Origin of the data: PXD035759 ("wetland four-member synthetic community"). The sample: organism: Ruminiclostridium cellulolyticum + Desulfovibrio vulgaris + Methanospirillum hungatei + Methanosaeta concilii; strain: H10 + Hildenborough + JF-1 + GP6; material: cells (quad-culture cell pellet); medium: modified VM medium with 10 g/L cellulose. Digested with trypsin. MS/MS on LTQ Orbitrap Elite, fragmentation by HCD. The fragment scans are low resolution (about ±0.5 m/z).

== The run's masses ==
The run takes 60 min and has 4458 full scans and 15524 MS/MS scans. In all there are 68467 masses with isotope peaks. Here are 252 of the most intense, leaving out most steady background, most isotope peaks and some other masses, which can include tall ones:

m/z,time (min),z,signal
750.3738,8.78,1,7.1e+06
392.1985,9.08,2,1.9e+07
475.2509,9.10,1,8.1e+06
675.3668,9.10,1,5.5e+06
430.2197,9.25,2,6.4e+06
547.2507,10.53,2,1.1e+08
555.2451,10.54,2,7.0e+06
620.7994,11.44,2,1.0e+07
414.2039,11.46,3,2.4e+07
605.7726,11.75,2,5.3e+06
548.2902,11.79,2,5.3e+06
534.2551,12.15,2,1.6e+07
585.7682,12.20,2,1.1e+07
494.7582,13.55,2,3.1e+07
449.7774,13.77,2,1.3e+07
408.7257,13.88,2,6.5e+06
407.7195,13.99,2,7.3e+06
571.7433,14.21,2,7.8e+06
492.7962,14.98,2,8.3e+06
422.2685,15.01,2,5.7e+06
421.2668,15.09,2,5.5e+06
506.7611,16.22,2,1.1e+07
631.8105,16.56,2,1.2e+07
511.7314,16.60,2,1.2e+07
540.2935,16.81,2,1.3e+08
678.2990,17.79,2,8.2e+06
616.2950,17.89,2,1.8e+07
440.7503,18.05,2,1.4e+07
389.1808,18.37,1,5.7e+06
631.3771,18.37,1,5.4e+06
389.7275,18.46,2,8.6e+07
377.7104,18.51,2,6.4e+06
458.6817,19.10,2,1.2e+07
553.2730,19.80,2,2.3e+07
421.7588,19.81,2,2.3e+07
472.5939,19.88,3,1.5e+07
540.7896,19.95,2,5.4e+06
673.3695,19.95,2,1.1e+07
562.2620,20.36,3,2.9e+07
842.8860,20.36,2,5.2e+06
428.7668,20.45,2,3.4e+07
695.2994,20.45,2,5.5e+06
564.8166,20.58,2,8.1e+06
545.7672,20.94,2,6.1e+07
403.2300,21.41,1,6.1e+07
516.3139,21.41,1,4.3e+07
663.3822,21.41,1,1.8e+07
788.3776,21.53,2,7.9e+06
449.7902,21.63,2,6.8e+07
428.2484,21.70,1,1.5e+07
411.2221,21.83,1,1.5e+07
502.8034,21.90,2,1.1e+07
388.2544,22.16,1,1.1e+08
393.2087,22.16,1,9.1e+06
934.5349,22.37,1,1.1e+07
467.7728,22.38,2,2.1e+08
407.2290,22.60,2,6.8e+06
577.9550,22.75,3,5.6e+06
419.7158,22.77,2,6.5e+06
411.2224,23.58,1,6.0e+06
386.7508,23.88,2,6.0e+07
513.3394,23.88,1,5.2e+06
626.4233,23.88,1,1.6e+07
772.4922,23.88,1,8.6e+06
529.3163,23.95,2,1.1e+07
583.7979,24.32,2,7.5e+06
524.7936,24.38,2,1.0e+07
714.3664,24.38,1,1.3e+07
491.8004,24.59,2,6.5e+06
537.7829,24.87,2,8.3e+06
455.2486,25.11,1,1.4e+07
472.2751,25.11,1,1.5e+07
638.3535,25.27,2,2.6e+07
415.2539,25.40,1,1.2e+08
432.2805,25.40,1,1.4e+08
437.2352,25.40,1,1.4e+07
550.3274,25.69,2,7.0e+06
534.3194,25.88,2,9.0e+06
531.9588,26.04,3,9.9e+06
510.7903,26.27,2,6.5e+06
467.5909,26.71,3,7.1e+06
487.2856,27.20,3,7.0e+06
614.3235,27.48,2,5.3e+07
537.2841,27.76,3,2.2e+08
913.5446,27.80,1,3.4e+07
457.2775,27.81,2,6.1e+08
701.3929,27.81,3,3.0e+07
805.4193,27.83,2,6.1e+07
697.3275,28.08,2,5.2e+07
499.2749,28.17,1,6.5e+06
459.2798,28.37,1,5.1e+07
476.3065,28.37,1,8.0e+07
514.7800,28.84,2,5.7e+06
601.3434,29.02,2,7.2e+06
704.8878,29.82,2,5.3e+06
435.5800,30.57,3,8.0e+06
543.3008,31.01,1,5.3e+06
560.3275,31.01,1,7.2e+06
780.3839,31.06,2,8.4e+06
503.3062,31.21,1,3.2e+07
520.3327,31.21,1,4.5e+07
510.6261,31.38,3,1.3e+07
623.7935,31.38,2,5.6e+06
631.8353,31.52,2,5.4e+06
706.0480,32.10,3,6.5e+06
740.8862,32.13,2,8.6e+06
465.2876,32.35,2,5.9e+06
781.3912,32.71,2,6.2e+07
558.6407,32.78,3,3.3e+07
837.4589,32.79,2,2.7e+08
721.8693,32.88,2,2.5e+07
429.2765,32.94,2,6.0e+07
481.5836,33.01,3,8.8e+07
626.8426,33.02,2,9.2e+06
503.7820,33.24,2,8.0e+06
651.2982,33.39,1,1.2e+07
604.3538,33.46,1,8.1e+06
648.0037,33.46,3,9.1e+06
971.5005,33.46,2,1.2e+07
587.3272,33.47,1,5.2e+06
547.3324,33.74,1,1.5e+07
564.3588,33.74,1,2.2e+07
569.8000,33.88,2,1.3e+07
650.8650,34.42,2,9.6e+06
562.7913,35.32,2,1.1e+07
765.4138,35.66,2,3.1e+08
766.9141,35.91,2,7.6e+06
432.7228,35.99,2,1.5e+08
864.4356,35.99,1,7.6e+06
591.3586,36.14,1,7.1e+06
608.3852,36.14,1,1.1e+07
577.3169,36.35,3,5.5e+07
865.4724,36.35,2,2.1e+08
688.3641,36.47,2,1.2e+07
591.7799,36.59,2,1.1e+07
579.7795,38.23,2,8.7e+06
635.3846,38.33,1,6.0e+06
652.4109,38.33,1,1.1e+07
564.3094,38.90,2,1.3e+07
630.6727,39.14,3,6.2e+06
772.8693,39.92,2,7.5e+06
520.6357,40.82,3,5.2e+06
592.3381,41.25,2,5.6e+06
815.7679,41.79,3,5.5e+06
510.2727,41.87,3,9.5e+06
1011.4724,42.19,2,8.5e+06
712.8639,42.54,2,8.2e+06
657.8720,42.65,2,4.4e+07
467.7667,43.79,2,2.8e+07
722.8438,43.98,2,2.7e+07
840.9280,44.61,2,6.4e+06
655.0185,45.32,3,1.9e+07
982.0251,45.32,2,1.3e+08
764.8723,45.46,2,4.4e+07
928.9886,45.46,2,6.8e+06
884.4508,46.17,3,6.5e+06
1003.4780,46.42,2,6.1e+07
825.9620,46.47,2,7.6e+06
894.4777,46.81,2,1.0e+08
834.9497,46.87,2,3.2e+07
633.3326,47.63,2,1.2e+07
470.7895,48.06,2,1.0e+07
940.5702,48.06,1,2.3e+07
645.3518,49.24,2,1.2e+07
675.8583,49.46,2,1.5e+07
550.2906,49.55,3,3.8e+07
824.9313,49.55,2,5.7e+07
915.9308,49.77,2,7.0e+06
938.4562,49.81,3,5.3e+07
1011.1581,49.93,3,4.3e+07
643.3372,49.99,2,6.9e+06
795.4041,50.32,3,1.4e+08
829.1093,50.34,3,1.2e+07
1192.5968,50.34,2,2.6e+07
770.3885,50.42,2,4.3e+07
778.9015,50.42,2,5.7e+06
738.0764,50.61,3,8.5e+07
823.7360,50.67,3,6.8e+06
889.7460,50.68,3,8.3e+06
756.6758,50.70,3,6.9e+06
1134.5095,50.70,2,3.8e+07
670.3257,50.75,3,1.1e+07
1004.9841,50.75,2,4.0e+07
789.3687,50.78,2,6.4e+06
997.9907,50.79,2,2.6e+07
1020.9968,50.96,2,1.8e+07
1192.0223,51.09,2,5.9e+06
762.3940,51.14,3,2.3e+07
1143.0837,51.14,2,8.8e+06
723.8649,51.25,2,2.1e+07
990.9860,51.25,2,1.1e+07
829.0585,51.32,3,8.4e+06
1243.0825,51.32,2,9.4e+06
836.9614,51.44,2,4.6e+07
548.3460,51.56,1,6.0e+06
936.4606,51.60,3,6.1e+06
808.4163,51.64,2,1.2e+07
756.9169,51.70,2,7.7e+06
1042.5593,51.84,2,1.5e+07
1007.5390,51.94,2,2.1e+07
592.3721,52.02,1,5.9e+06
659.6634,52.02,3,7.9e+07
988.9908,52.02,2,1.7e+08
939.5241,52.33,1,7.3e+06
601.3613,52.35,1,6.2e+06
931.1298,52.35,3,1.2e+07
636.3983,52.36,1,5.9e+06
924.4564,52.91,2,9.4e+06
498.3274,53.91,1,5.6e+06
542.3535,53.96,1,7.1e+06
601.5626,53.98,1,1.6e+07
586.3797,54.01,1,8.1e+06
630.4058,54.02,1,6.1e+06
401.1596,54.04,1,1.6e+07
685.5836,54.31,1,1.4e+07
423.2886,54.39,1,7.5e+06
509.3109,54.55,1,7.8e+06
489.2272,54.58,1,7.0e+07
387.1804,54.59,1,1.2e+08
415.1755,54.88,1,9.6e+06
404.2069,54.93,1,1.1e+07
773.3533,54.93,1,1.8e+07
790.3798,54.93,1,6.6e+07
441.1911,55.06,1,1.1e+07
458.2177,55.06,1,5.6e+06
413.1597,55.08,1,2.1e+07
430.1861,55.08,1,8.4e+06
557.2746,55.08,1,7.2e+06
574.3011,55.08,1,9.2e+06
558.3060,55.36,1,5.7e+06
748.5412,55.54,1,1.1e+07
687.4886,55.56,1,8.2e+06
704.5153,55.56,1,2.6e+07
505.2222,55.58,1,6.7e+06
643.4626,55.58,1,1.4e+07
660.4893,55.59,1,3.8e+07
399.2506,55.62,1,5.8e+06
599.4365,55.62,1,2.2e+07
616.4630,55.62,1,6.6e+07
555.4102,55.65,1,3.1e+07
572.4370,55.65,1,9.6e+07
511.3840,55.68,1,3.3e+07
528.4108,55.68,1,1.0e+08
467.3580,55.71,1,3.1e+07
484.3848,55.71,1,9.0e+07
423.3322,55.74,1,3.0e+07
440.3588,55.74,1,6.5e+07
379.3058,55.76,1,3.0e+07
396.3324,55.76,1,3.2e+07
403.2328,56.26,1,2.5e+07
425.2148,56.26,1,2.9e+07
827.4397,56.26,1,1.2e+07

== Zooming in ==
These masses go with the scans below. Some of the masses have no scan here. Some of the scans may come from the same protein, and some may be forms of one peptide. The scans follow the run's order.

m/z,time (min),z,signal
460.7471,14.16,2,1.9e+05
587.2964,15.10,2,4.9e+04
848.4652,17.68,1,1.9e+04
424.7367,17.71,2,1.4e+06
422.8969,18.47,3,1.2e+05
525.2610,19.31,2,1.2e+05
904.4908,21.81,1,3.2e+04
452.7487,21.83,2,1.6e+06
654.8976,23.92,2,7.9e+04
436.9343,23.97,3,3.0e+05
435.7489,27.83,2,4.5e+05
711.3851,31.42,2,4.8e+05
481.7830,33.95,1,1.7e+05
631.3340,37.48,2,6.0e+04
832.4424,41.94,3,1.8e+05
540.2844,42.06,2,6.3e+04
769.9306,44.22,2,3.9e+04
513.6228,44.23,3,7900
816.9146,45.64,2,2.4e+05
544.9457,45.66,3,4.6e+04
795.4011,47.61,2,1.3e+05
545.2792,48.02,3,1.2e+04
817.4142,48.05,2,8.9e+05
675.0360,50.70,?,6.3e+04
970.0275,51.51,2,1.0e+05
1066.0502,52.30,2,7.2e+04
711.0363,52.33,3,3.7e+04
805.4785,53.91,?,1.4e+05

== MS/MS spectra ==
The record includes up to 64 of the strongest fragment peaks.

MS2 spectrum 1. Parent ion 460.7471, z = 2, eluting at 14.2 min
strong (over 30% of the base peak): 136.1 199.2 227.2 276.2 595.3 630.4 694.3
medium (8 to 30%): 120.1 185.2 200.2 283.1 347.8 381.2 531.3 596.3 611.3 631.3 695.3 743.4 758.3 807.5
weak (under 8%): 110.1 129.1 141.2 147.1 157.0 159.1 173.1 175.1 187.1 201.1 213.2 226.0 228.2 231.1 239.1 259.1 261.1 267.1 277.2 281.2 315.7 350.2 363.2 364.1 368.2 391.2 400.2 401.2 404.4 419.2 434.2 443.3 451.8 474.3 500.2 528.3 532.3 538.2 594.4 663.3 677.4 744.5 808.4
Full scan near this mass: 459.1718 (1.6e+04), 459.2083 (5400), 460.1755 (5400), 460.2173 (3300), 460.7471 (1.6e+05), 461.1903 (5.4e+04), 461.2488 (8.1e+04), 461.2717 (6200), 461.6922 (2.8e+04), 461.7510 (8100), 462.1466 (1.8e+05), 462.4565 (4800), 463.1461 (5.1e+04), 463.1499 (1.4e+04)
Proposed sequence: ILVGM(ox)DTR
Reliability: 99%
From: Phosphoglucosamine mutase (glmM, B8I0I6)
Peak assignments:
y1: 175.1
a2: 199.2
b2: 227.2
y2-NH3: 259.1
y2: 276.2
y6 2+: 347.8
y3: 391.2
y4: 538.2
y5: 595.3
y5 M+1: 596.3
y6-NH3: 677.4
y6: 694.3
y6 M+1: 695.3
y7: 807.5
y7 M+1: 808.4

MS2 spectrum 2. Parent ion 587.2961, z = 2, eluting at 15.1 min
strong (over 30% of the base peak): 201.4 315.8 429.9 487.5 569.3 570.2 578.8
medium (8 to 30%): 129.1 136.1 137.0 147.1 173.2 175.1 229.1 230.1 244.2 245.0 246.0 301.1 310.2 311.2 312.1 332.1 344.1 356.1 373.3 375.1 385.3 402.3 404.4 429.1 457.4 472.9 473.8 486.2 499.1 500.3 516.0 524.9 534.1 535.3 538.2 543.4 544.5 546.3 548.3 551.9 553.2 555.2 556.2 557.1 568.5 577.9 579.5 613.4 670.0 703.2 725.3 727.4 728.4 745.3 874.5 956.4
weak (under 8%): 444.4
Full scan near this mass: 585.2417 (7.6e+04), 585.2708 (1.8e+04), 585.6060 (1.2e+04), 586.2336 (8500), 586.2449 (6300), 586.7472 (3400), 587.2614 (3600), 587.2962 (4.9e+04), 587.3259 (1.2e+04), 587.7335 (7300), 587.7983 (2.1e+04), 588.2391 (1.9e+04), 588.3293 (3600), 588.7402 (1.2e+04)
Proposed sequence: AEDIDIDRAR
Reliability: 99%
From: ATP synthase epsilon chain (atpC, Q72E05, Nitratidesulfovibrio vulgaris)
Peak assignments:
a2: 173.2
y1: 175.1
b2: 201.4
y2-NH3: 229.1
y2: 246.0
y5 2+: 315.8
y6 2+: 373.3
y3: 402.3
b4: 429.1
y7 2+: 429.9
y8 2+: 487.5
y4-NH3 or b9 2+: 500.3
y9 2+: 551.9
y5-NH3: 613.4
y6: 745.3

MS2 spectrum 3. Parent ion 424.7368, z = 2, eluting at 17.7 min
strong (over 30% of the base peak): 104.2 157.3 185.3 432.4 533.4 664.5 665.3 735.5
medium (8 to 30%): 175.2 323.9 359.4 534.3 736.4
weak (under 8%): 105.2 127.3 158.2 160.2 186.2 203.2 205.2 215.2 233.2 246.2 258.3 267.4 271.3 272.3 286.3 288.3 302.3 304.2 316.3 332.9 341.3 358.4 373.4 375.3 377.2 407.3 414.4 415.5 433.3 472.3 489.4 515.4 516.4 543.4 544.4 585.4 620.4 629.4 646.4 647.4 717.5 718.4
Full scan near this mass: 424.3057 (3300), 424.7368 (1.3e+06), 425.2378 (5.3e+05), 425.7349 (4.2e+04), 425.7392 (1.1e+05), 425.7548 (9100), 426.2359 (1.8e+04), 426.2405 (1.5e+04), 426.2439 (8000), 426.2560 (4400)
Proposed sequence: LAMTGSIR
Reliability: 99%
From: Fructose-bisphosphate aldolase (Ccel_2222, B8I4R0)
Peak assignments:
imm. M: 104.2
a2: 157.3
y1: 175.2
b2: 185.3
y2-NH3: 271.3
y6-H2O 2+: 323.9
y6 2+: 332.9
y7-H2O 2+: 359.4
y3: 375.3
y4: 432.4
y4 M+1: 433.3
y5-H2O: 515.4
y5-NH3: 516.4
y5: 533.4
y5 M+1: 534.3
b6-H2O: 543.4
b6-H2O M+1: 544.4
y6: 664.5
y6 M+1: 665.3
y7-H2O: 717.5
y7: 735.5
y7 M+1: 736.4

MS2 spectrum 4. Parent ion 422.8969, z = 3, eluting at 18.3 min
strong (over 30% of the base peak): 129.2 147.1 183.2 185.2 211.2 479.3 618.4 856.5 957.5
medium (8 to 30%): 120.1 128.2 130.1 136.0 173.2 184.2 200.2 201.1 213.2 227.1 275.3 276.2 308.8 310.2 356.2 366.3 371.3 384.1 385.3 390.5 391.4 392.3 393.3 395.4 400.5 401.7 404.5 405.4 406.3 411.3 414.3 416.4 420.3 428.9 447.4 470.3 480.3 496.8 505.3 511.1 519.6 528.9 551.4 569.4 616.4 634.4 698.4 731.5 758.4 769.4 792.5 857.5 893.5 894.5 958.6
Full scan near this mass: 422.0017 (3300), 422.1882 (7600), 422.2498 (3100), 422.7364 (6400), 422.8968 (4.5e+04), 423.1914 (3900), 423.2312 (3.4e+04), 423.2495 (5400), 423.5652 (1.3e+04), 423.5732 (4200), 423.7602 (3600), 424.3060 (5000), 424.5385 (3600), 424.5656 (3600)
Proposed sequence: PLVTSAEM(ox)FKK
Reliability: 99%
From: Fructose-bisphosphate aldolase (Ccel_2222, B8I4R0)
Peak assignments:
imm. F: 120.1
y1-H2O: 129.2
y1: 147.1
a2: 183.2
b2: 211.2
y2: 275.3
b3: 310.2
b4: 411.3
b8-H2O 2+: 414.3
y7 2+: 428.9
y8 2+: 479.3
b9 2+: 496.8
y9 2+: 528.9
b6-H2O or y4-H2O: 551.4
y4 or b6: 569.4
y5 or b7: 698.4
y6: 769.4
y7: 856.5
y7 M+1: 857.5
y8: 957.5
y8 M+1: 958.6

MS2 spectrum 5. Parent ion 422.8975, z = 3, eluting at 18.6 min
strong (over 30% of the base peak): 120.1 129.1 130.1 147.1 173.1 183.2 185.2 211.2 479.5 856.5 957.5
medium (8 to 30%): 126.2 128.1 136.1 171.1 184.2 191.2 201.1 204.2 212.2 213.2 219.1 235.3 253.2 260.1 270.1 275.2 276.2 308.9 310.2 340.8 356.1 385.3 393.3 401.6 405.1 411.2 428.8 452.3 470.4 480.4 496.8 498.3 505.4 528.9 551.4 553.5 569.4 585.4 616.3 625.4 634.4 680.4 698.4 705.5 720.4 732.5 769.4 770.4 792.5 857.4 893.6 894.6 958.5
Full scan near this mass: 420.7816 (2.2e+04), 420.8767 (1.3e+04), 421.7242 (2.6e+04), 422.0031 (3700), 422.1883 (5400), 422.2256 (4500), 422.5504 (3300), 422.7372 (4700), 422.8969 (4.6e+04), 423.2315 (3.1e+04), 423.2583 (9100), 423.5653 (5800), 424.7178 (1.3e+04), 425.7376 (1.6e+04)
Same precursor as scan 4 and at about the same time. Shared peaks include that scan's y1, y2, y6, y7, y7 2+, y8, y8 2+ and y9 2+.
Proposed sequence: PLVTSAEM(ox)FKK
Reliability: 99%
From: Fructose-bisphosphate aldolase (Ccel_2222, B8I4R0)
Peak assignments:
imm. F: 120.1
y1-H2O: 129.1
y1: 147.1
a2: 183.2
b2: 211.2
y2: 275.2
b3: 310.2
b7-H2O 2+ or y5-H2O 2+: 340.8
y6 2+: 385.3
b4-H2O: 393.3
b4: 411.2
y7 2+: 428.8
y8 2+: 479.5
b9 2+: 496.8
b5: 498.3
y9 2+: 528.9
y4-H2O or b6-H2O: 551.4
y4 or b6: 569.4
y10 2+: 585.4
b7-H2O or y5-H2O: 680.4
y5 or b7: 698.4
y6: 769.4
y6 M+1: 770.4
y7: 856.5
y7 M+1: 857.4
y8: 957.5
y8 M+1: 958.5

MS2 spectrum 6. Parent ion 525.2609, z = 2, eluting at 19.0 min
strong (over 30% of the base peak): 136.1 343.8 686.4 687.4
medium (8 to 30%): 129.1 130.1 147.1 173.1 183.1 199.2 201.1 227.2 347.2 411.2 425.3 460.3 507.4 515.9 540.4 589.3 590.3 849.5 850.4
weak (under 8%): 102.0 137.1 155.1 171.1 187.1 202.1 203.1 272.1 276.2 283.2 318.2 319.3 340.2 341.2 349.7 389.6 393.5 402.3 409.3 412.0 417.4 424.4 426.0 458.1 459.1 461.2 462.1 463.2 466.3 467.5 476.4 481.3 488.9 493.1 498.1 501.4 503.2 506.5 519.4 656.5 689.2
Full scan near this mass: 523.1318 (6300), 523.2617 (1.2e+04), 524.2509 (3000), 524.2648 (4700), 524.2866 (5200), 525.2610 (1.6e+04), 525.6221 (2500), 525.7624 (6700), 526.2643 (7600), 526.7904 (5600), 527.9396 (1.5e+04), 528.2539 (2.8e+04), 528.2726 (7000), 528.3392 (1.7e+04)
Proposed sequence: EAYPELAEK
Reliability: 98%
From: Alanine--tRNA ligase (alaS, B8I408)
Peak assignments:
a1: 102.0
y1-H2O: 129.1
imm. Y: 136.1
y1: 147.1
a2: 173.1
b2-H2O: 183.1
b2: 201.1
y2: 276.2
y6 2+: 343.8
y3: 347.2
y7 2+: 425.3
y4: 460.3
y5: 589.3
y6: 686.4
y6 M+1: 687.4
y7: 849.5
y7 M+1: 850.4

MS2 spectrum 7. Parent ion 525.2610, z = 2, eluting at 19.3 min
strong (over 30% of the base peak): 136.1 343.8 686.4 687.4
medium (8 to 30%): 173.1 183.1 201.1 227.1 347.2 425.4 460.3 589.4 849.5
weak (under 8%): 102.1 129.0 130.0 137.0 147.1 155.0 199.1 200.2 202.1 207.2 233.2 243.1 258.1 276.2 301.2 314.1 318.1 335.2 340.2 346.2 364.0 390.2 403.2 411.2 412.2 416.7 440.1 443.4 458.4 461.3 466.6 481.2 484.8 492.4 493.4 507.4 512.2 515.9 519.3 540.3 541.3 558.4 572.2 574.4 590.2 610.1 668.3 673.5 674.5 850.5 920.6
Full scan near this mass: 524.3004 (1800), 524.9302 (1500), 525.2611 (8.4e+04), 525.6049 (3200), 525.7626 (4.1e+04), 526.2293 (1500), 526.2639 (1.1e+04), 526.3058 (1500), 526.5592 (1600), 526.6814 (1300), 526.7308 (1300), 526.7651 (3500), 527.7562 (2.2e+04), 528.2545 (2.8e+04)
The same precursor as scan 6 and at about the same time. Shared peaks include that scan's y2, y3, y4, y5, y6, y6 2+, y7 and y7 2+.
Proposed sequence: EAYPELAEK
Reliability: 99%
From: Alanine--tRNA ligase (alaS, B8I408)
Peak assignments:
a1: 102.1
y1-H2O: 129.0
imm. Y: 136.1
y1: 147.1
a2: 173.1
b2-H2O: 183.1
b2: 201.1
y2-H2O: 258.1
y2: 276.2
y6 2+: 343.8
b3-H2O: 346.2
y3: 347.2
y7 2+: 425.4
y4: 460.3
y5: 589.4
y6-H2O: 668.3
y6: 686.4
y6 M+1: 687.4
y7: 849.5
y7 M+1: 850.5
y8: 920.6

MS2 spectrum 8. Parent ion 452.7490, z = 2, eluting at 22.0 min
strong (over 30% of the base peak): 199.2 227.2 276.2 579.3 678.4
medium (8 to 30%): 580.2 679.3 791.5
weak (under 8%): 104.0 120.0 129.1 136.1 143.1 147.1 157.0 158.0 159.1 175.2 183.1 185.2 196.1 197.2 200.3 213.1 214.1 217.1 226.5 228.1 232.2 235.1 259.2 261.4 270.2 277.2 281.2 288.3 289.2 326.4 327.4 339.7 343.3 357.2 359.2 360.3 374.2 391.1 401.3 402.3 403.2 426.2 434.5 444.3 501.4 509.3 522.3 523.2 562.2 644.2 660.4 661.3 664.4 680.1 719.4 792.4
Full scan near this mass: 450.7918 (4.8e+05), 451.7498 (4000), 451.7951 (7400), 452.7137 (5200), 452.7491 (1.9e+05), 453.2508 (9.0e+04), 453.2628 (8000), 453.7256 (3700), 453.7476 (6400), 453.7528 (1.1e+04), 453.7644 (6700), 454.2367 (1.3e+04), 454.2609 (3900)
Relative to scan 1, the neutral mass is about 16.00 Da lighter. Shared peaks include scan 1's b2, y1, y2 and y3. Moved by the same mass, divided by the ion's charge: that scan's y4 to 522.3, y5 to 579.3, y6 to 678.4, y6 2+ to 339.7, y7 to 791.5.
Proposed sequence: ILVGMDTR
Reliability: 99%
From: Phosphoglucosamine mutase (glmM, B8I0I6)
Peak assignments:
y1-H2O: 157.0
y1: 175.2
a2: 199.2
b2: 227.2
y2-NH3: 259.2
y2: 276.2
y6 2+: 339.7
y3-NH3: 374.2
y3: 391.1
y4: 522.3
y4 M+1: 523.2
y5: 579.3
y5 M+1: 580.2
y6-NH3: 661.3
y6: 678.4
y6 M+1: 679.3
y7: 791.5
y7 M+1: 792.4

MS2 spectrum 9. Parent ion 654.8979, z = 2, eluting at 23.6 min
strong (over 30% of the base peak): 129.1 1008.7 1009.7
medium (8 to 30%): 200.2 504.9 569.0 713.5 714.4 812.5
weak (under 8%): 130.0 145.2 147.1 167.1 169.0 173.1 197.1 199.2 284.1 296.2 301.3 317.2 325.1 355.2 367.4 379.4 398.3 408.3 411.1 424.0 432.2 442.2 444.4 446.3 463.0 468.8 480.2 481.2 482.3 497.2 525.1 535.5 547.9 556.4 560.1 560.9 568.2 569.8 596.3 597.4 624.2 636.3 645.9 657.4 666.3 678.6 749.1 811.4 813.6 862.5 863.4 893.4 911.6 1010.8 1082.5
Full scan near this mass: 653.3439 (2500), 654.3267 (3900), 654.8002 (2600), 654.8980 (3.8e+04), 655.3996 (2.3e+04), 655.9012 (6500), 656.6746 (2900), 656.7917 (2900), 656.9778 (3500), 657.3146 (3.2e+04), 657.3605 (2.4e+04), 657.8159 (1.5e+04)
Proposed sequence: TAKPVVGPIEGLK
Reliability: 99%
From: Putative outer membrane protein (Ccel_1549, B8I275)
Peak assignments:
y1-H2O: 129.1
a2: 145.2
y1: 147.1
b2: 173.1
b3-NH3: 284.1
b3: 301.3
y3: 317.2
b4: 398.3
y4: 446.3
b5: 497.2
y10 2+: 504.9
y11 2+: 569.0
y7: 713.5
y7 M+1: 714.4
y8: 812.5
y8 M+1: 813.6
y9: 911.6
y10: 1008.7
y10 M+1: 1009.7

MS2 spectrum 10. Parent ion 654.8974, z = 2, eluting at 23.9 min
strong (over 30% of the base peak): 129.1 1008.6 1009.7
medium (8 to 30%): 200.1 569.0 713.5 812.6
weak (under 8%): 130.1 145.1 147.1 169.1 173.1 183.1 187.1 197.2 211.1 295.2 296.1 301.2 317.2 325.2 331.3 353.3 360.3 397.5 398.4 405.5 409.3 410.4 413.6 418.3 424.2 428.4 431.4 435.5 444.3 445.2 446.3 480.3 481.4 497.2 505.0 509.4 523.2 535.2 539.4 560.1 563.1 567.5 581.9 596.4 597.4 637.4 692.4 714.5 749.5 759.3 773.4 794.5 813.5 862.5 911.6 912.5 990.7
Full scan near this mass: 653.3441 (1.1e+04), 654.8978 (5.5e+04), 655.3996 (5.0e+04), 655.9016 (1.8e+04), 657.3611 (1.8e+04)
Same precursor as scan 9 and at about the same time. Recurring here: scan 9's y1, y3, y4, y7, y8, y9, y10 and y11 2+.
Proposed sequence: TAKPVVGPIEGLK
Reliability: 99%
From: Putative outer membrane protein (Ccel_1549, B8I275)
Peak assignments:
y1-H2O: 129.1
a2: 145.1
y1: 147.1
b2: 173.1
b3: 301.2
y3: 317.2
y4: 446.3
b5-NH3: 480.3
y11 2+: 569.0
b6: 596.4
b6 M+1: 597.4
y7: 713.5
y7 M+1: 714.5
y8-H2O: 794.5
y8: 812.6
y8 M+1: 813.5
y9: 911.6
y9 M+1: 912.5
y10-H2O: 990.7
y10: 1008.6
y10 M+1: 1009.7

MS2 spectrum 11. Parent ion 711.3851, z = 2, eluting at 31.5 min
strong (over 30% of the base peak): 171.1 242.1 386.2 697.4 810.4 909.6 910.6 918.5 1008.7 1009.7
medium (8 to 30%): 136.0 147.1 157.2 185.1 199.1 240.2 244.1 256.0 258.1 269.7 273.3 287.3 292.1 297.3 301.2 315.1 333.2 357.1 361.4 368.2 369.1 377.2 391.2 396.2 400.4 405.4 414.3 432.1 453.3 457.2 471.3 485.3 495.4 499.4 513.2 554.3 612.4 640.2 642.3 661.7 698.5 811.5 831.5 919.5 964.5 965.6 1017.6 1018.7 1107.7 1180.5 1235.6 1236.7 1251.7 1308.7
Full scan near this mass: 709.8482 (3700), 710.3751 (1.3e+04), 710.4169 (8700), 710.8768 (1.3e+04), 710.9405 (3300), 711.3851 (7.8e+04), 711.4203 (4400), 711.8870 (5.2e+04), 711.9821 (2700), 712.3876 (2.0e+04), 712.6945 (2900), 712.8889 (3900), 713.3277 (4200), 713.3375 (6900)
Proposed sequence: LGSGVVVLGSGYGEK
Reliability: 99%
From: Alanine--tRNA ligase (alaS, B8I408)
Peak assignments:
imm. Y: 136.0
y1: 147.1
b2: 171.1
b3-H2O: 240.2
b3: 258.1
a4: 287.3
b4-H2O: 297.3
b4: 315.1
y3: 333.2
a5: 386.2
b5-H2O: 396.2
b5: 414.3
a6: 485.3
b6-H2O: 495.4
b6: 513.2
y11 2+: 554.3
b7: 612.4
y6: 640.2
y7: 697.4
y7 M+1: 698.5
y8: 810.4
y8 M+1: 811.5
y9: 909.6
y9 M+1: 910.6
y10: 1008.7
y10 M+1: 1009.7
y11: 1107.7
y13: 1251.7
y14: 1308.7

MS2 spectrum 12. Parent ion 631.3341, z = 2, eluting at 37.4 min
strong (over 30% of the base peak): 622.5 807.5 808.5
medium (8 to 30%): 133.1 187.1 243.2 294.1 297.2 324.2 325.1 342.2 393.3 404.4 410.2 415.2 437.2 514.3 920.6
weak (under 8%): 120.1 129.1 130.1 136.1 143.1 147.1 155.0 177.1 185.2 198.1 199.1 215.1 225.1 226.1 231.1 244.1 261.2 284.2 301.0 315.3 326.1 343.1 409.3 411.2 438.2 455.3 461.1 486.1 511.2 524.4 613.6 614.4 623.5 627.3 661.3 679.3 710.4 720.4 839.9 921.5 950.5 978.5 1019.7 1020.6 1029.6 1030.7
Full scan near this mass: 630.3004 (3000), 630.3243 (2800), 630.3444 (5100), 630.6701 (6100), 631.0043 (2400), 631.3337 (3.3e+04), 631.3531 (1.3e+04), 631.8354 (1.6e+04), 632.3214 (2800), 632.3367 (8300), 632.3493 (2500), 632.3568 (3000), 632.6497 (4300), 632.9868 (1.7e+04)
Proposed sequence: QNVIPGEMVFK
Reliability: 99%
From: Alanine--tRNA ligase (alaS, B8I408)
Peak assignments:
imm. F: 120.1
y1-H2O: 129.1
y1: 147.1
a2: 215.1
b2-H2O: 225.1
b2: 243.2
y2: 294.1
b3-H2O: 324.2
b3-NH3: 325.1
b3: 342.2
y3: 393.3
y7 2+: 404.4
b4-H2O: 437.2
b4: 455.3
prec-H2O 2+: 622.5
y6: 710.4
b7-H2O: 720.4
y7: 807.5
y7 M+1: 808.5
y8: 920.6
y8 M+1: 921.5
b9-H2O: 950.5
y9: 1019.7
y9 M+1: 1020.6

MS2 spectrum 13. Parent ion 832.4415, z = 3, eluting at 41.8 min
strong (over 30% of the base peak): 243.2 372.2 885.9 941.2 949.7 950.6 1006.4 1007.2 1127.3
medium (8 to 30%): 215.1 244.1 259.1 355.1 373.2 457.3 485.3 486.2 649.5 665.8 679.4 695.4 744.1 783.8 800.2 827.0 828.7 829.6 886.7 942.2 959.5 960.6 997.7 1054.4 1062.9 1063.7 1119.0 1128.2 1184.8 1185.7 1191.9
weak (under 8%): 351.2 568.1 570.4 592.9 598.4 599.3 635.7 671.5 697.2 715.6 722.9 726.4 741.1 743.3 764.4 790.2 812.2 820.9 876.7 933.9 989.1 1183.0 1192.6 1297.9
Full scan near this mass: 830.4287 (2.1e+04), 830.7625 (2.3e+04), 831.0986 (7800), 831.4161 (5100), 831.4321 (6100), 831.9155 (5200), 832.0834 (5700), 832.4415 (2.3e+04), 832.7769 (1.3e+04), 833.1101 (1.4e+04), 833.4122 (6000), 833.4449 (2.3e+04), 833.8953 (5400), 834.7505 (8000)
Proposed sequence: IEEIIQNGGEDLPKPVGQNIGFK
Reliability: 99%
From: Phosphoglucosamine mutase (glmM, B8I0I6)
Peak assignments:
a2: 215.1
b2: 243.2
y3: 351.2
b3: 372.2
b3 M+1: 373.2
b4: 485.3
b4 M+1: 486.2
a5: 570.4
y11 2+: 592.9
b5: 598.4
y12 2+: 649.5
b6: 726.4
y15 2+: 800.2
y16 2+: 828.7
y17-H2O 2+: 876.7
y17 2+: 885.9
y18 2+: 949.7
y9: 959.5
y9 M+1: 960.6
y19 2+: 1006.4
y20 2+: 1062.9
y21 2+: 1127.3
y11: 1184.8
y11 M+1: 1185.7
y22 2+: 1191.9
y12: 1297.9

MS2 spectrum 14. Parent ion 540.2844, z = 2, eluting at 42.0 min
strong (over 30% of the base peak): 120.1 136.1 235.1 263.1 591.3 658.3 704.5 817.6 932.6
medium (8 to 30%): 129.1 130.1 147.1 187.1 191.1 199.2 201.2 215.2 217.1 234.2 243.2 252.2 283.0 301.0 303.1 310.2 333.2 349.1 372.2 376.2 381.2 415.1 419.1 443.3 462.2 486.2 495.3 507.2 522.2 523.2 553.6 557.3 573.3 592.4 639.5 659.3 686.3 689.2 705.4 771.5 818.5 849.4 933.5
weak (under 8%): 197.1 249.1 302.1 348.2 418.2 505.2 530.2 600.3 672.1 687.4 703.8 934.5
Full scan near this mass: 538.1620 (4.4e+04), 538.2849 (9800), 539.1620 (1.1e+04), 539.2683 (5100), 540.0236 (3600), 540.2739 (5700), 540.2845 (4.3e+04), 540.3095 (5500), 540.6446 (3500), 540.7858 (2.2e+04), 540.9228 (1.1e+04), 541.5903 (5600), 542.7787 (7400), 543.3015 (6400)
Proposed sequence: FDILEEVSK
Reliability: 99%
From: Fructose-bisphosphate aldolase (Ccel_2222, B8I4R0)
Peak assignments:
y1-H2O: 129.1
y1: 147.1
y2-NH3: 217.1
y2: 234.2
a2: 235.1
b2: 263.1
y3: 333.2
a3: 348.2
b3: 376.2
y4: 462.2
y5-H2O: 573.3
y5: 591.3
y5 M+1: 592.4
b5-H2O: 600.3
y6: 704.5
y6 M+1: 705.4
y7: 817.6
y7 M+1: 818.5
y8: 932.6

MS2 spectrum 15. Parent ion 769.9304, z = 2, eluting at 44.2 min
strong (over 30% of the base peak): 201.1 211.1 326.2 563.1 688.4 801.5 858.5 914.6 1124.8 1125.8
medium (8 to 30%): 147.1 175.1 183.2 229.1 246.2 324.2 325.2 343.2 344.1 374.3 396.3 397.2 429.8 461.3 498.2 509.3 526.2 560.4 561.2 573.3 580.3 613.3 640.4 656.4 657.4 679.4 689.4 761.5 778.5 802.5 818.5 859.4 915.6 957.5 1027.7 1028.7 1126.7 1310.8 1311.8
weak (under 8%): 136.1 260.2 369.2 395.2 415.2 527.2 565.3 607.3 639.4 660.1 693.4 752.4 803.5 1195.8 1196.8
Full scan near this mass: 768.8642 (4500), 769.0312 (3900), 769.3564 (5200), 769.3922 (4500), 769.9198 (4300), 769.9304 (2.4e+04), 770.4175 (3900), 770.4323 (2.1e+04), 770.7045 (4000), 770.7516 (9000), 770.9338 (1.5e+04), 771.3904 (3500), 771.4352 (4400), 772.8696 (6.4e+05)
Proposed sequence: EVN(deam)APLILQVSAGAR
Reliability: 85%
Alternatives: EVNAPLILQ(deam)VSAGAR [5%]
From: Fructose-bisphosphate aldolase (Ccel_2222, B8I4R0)
Peak assignments under the best match:
y1: 175.1
a2: 201.1
b2-H2O: 211.1
b2: 229.1
y2: 246.2
b3-H2O: 326.2
b3: 344.1
y4: 374.3
b4-H2O: 397.2
b4: 415.2
y5: 461.3
y6: 560.4
y6 M+1: 561.2
y11 2+: 563.1
b6-H2O: 607.3
y7: 688.4
y7 M+1: 689.4
y8: 801.5
y8 M+1: 802.5
y9: 914.6
y9 M+1: 915.6
y10: 1027.7
y10 M+1: 1028.7
y11: 1124.8
y11 M+1: 1125.8
y12: 1195.8
y13: 1310.8
y13 M+1: 1311.8

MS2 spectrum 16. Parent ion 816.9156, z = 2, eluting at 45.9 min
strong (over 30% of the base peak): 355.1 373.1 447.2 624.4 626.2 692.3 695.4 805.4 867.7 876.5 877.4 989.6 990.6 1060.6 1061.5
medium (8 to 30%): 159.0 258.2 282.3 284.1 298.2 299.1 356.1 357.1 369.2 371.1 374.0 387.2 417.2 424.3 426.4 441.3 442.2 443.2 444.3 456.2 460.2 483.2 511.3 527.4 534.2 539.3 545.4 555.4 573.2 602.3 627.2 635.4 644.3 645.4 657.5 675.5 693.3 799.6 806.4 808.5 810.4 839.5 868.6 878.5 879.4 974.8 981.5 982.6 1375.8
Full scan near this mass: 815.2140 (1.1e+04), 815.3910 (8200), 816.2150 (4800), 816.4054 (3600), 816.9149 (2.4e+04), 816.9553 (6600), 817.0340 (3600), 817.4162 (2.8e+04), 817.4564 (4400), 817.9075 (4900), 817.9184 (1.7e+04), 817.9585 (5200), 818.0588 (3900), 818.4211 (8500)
Proposed sequence: TGVDSLAIAIGTSHGAY
Reliability: 99%
From: Fructose-bisphosphate aldolase (Ccel_2222, B8I4R0)
Peak assignments:
b2: 159.0
b3: 258.2
b4-H2O: 355.1
b4: 373.1
b4 M+1: 374.0
b5-H2O: 442.2
y4: 447.2
b5: 460.2
y5: 534.2
b6-H2O: 555.4
b6: 573.2
y6: 635.4
b7: 644.3
y7: 692.3
y7 M+1: 693.3
y8: 805.4
y8 M+1: 806.4
b9-H2O: 810.4
y9: 876.5
y9 M+1: 877.4
y10: 989.6
y10 M+1: 990.6
y11: 1060.6
y11 M+1: 1061.5
y14: 1375.8

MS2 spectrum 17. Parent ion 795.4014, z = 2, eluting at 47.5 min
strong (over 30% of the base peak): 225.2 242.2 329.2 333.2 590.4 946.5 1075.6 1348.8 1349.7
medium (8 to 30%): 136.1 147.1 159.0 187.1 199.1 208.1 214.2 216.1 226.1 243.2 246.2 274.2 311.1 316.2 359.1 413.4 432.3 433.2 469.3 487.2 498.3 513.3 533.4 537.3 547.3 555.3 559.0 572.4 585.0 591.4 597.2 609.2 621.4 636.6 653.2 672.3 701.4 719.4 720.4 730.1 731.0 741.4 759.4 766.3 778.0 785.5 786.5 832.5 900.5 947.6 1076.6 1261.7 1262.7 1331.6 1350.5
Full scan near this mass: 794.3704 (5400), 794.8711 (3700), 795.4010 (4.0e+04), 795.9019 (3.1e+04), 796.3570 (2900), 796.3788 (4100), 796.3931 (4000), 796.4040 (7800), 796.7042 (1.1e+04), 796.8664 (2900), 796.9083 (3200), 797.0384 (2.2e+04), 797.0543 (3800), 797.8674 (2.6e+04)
Proposed sequence: IQSWENLEGTVWK
Reliability: 99%
From: Putative outer membrane protein (Ccel_1549, B8I275)
Peak assignments:
y1: 147.1
imm. W: 159.0
a2: 214.2
b2-NH3: 225.2
b2: 242.2
y2-NH3: 316.2
b3: 329.2
y2: 333.2
y3: 432.3
b4-NH3: 498.3
y4: 533.4
y5-H2O: 572.4
y5: 590.4
y5 M+1: 591.4
y6-H2O: 701.4
y6: 719.4
y6 M+1: 720.4
b6-NH3: 741.4
prec-H2O 2+: 786.5
y7: 832.5
y8: 946.5
y8 M+1: 947.6
y9: 1075.6
y9 M+1: 1076.6
y10: 1261.7
y10 M+1: 1262.7
y11-NH3: 1331.6
y11: 1348.8
y11 M+1: 1349.7

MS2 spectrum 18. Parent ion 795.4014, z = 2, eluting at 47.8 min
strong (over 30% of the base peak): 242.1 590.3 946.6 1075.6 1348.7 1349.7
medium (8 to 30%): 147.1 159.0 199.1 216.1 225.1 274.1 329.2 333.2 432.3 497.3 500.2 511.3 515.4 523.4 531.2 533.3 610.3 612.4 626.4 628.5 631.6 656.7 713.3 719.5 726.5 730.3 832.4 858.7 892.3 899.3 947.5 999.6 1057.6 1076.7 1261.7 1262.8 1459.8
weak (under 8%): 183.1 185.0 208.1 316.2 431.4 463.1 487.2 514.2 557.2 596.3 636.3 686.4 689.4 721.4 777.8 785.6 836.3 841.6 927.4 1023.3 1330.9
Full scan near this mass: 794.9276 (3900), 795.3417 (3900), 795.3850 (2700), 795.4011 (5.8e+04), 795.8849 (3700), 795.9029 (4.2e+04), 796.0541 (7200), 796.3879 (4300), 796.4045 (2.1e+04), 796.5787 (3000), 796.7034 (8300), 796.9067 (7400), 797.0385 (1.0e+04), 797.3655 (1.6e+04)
Same precursor as scan 17 and at about the same time. Recurring here: scan 17's y4, y5, y6, y7, y8, y9, y10 and y11.
Proposed sequence: IQSWENLEGTVWK
Reliability: 99%
From: Putative outer membrane protein (Ccel_1549, B8I275)
Peak assignments:
y1: 147.1
imm. W: 159.0
b2-NH3: 225.1
b2: 242.1
y2-NH3: 316.2
b3: 329.2
y2: 333.2
y3: 432.3
a4: 487.2
b4-H2O: 497.3
b4 or y4-H2O: 515.4
y4: 533.3
y5: 590.3
b5-H2O: 626.4
y10 2+: 631.6
y6: 719.5
y7: 832.4
y8: 946.6
y8 M+1: 947.5
b9: 1057.6
y9: 1075.6
y9 M+1: 1076.7
y10: 1261.7
y10 M+1: 1262.8
y11: 1348.7
y11 M+1: 1349.7
y12-NH3: 1459.8

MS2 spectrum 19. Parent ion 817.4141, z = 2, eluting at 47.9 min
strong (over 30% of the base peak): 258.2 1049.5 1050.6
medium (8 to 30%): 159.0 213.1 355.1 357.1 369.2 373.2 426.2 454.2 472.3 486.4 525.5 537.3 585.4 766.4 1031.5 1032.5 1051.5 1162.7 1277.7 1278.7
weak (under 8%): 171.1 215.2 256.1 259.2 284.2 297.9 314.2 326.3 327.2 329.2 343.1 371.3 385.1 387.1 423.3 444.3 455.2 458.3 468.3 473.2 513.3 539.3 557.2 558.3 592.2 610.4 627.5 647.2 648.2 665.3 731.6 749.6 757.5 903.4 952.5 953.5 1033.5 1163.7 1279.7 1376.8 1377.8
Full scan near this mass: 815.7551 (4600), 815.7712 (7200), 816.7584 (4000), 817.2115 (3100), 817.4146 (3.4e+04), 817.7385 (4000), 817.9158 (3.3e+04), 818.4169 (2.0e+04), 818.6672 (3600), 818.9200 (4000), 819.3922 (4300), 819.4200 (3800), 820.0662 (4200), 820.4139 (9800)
Proposed sequence: TGVVDIPWTQNFEK
Reliability: 99%
From: Putative outer membrane protein (Ccel_1549, B8I275)
Peak assignments:
b3: 258.2
a4: 329.2
b4: 357.1
y3: 423.3
a5: 444.3
b5-H2O: 454.2
b5-H2O M+1: 455.2
b5: 472.3
b5 M+1: 473.2
y8 2+: 525.5
y4: 537.3
b6: 585.4
y5: 665.3
y6: 766.4
y7: 952.5
y7 M+1: 953.5
y8-H2O: 1031.5
y8-NH3: 1032.5
y8-NH3 M+1: 1033.5
y8: 1049.5
y8 M+1: 1050.6
y9: 1162.7
y9 M+1: 1163.7
y10: 1277.7
y10 M+1: 1278.7
y11: 1376.8
y11 M+1: 1377.8

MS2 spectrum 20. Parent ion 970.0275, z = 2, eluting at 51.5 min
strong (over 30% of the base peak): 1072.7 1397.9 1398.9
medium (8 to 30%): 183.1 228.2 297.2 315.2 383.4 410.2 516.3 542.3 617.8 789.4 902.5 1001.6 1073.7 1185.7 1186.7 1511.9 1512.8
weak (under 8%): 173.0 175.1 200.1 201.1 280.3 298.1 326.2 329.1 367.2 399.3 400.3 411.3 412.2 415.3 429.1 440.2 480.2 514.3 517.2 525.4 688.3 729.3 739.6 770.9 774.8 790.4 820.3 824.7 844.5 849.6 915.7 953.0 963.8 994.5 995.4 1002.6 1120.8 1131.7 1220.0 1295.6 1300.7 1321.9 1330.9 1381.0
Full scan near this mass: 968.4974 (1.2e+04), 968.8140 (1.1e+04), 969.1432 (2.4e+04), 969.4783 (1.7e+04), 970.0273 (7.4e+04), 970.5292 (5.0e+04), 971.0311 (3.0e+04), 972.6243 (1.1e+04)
Proposed sequence: INSLNPDIAVITGDLIDR
Reliability: 99%
From: Metallophosphoesterase (Ccel_2542, B8I6A5)
Peak assignments:
y1: 175.1
a2: 200.1
b2: 228.2
b3-H2O: 297.2
b3: 315.2
b4-H2O: 410.2
a5: 514.3
y4: 516.3
b5-NH3: 525.4
b5: 542.3
y6: 688.3
y7: 789.4
y7 M+1: 790.4
b8-H2O: 849.6
y8: 902.5
y9: 1001.6
y9 M+1: 1002.6
y10: 1072.7
y10 M+1: 1073.7
y11: 1185.7
y11 M+1: 1186.7
y12: 1300.7
y13: 1397.9
y13 M+1: 1398.9
y14: 1511.9
y14 M+1: 1512.8

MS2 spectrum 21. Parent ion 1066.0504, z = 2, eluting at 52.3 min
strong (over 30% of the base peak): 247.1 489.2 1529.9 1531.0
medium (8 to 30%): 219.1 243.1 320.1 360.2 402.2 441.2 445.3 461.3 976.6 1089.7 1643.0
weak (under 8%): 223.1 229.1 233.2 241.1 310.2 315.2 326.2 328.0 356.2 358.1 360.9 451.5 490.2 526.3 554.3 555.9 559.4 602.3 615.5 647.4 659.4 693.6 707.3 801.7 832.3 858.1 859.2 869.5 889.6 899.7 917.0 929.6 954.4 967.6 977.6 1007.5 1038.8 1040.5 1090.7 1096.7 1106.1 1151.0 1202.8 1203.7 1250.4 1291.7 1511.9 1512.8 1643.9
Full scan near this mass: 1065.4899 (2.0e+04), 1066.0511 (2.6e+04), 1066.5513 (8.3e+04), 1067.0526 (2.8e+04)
Proposed sequence: DMLEIPTEIISTETLGNVR
Reliability: 99%
From: Putative outer membrane protein (Ccel_1549, B8I275)
Peak assignments:
a2: 219.1
b2-H2O: 229.1
b2: 247.1
b3: 360.2
y4: 445.3
a4: 461.3
b4: 489.2
b4 M+1: 490.2
b5: 602.3
y6: 659.4
y8: 889.6
b8: 929.6
y9: 976.6
y9 M+1: 977.6
y10: 1089.7
y10 M+1: 1090.7
y11: 1202.8
y11 M+1: 1203.7
y14-H2O: 1511.9
y14-NH3: 1512.8
y14: 1529.9
y14 M+1: 1531.0
y15: 1643.0
y15 M+1: 1643.9

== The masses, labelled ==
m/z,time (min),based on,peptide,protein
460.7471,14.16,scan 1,ILVGM(ox)DTR,glmM
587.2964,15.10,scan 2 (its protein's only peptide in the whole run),AEDIDIDRAR,atpC (rests on one peptide)
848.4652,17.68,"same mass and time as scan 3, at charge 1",LAMTGSIR,Fructose-bisphosphate aldolase (B8I4R0)
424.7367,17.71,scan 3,LAMTGSIR,Fructose-bisphosphate aldolase (B8I4R0)
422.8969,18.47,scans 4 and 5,PLVTSAEM(ox)FKK,Fructose-bisphosphate aldolase (B8I4R0)
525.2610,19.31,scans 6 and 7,EAYPELAEK,alaS
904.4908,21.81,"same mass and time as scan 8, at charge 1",ILVGMDTR,glmM
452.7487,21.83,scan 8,ILVGMDTR,glmM
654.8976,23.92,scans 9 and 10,TAKPVVGPIEGLK,Putative outer membrane protein (B8I275)
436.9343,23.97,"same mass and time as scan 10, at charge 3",TAKPVVGPIEGLK,Putative outer membrane protein (B8I275)
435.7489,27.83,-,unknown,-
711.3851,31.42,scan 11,LGSGVVVLGSGYGEK,alaS
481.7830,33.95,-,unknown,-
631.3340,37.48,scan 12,QNVIPGEMVFK,alaS
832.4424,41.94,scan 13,IEEIIQNGGEDLPKPVGQNIGFK,glmM
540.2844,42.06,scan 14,FDILEEVSK,Fructose-bisphosphate aldolase (B8I4R0)
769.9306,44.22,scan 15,EVN(deam)APLILQVSAGAR (site uncertain),Fructose-bisphosphate aldolase (B8I4R0)
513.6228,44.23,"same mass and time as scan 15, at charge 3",EVN(deam)APLILQVSAGAR (site uncertain),Fructose-bisphosphate aldolase (B8I4R0)
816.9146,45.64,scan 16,TGVDSLAIAIGTSHGAY,Fructose-bisphosphate aldolase (B8I4R0)
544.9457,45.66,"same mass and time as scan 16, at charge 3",TGVDSLAIAIGTSHGAY,Fructose-bisphosphate aldolase (B8I4R0)
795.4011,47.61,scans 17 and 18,IQSWENLEGTVWK,Putative outer membrane protein (B8I275)
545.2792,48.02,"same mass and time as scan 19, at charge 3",TGVVDIPWTQNFEK,Putative outer membrane protein (B8I275)
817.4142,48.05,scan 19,TGVVDIPWTQNFEK,Putative outer membrane protein (B8I275)
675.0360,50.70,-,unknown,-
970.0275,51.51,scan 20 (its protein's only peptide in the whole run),INSLNPDIAVITGDLIDR,Metallophosphoesterase (B8I6A5) (rests on one peptide)
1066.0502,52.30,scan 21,DMLEIPTEIISTETLGNVR,Putative outer membrane protein (B8I275)
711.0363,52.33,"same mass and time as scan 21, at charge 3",DMLEIPTEIISTETLGNVR,Putative outer membrane protein (B8I275)
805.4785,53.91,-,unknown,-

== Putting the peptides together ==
- Scans 1, 8 and 13: 2 peptides of Phosphoglucosamine mutase (glmM, B8I0I6). These scans cover residues 44-51 and 128-150 of its 449 residues.
- Scans 3, 4, 5, 14, 15 and 16: 5 peptides of Fructose-bisphosphate aldolase (Ccel_2222, B8I4R0). These scans cover residues 2-12, 40-54, 167-183, 195-203 and 263-270 of its 311 residues.
- Scans 6, 7, 11 and 12: 3 peptides of Alanine--tRNA ligase (alaS, B8I408). These scans cover residues 336-344, 382-392 and 799-813 of its 879 residues.
- Scans 9, 10, 17, 18, 19 and 21: 4 peptides of Putative outer membrane protein (Ccel_1549, B8I275). These scans cover residues 81-93, 152-165, 578-596 and 622-634 of its 644 residues.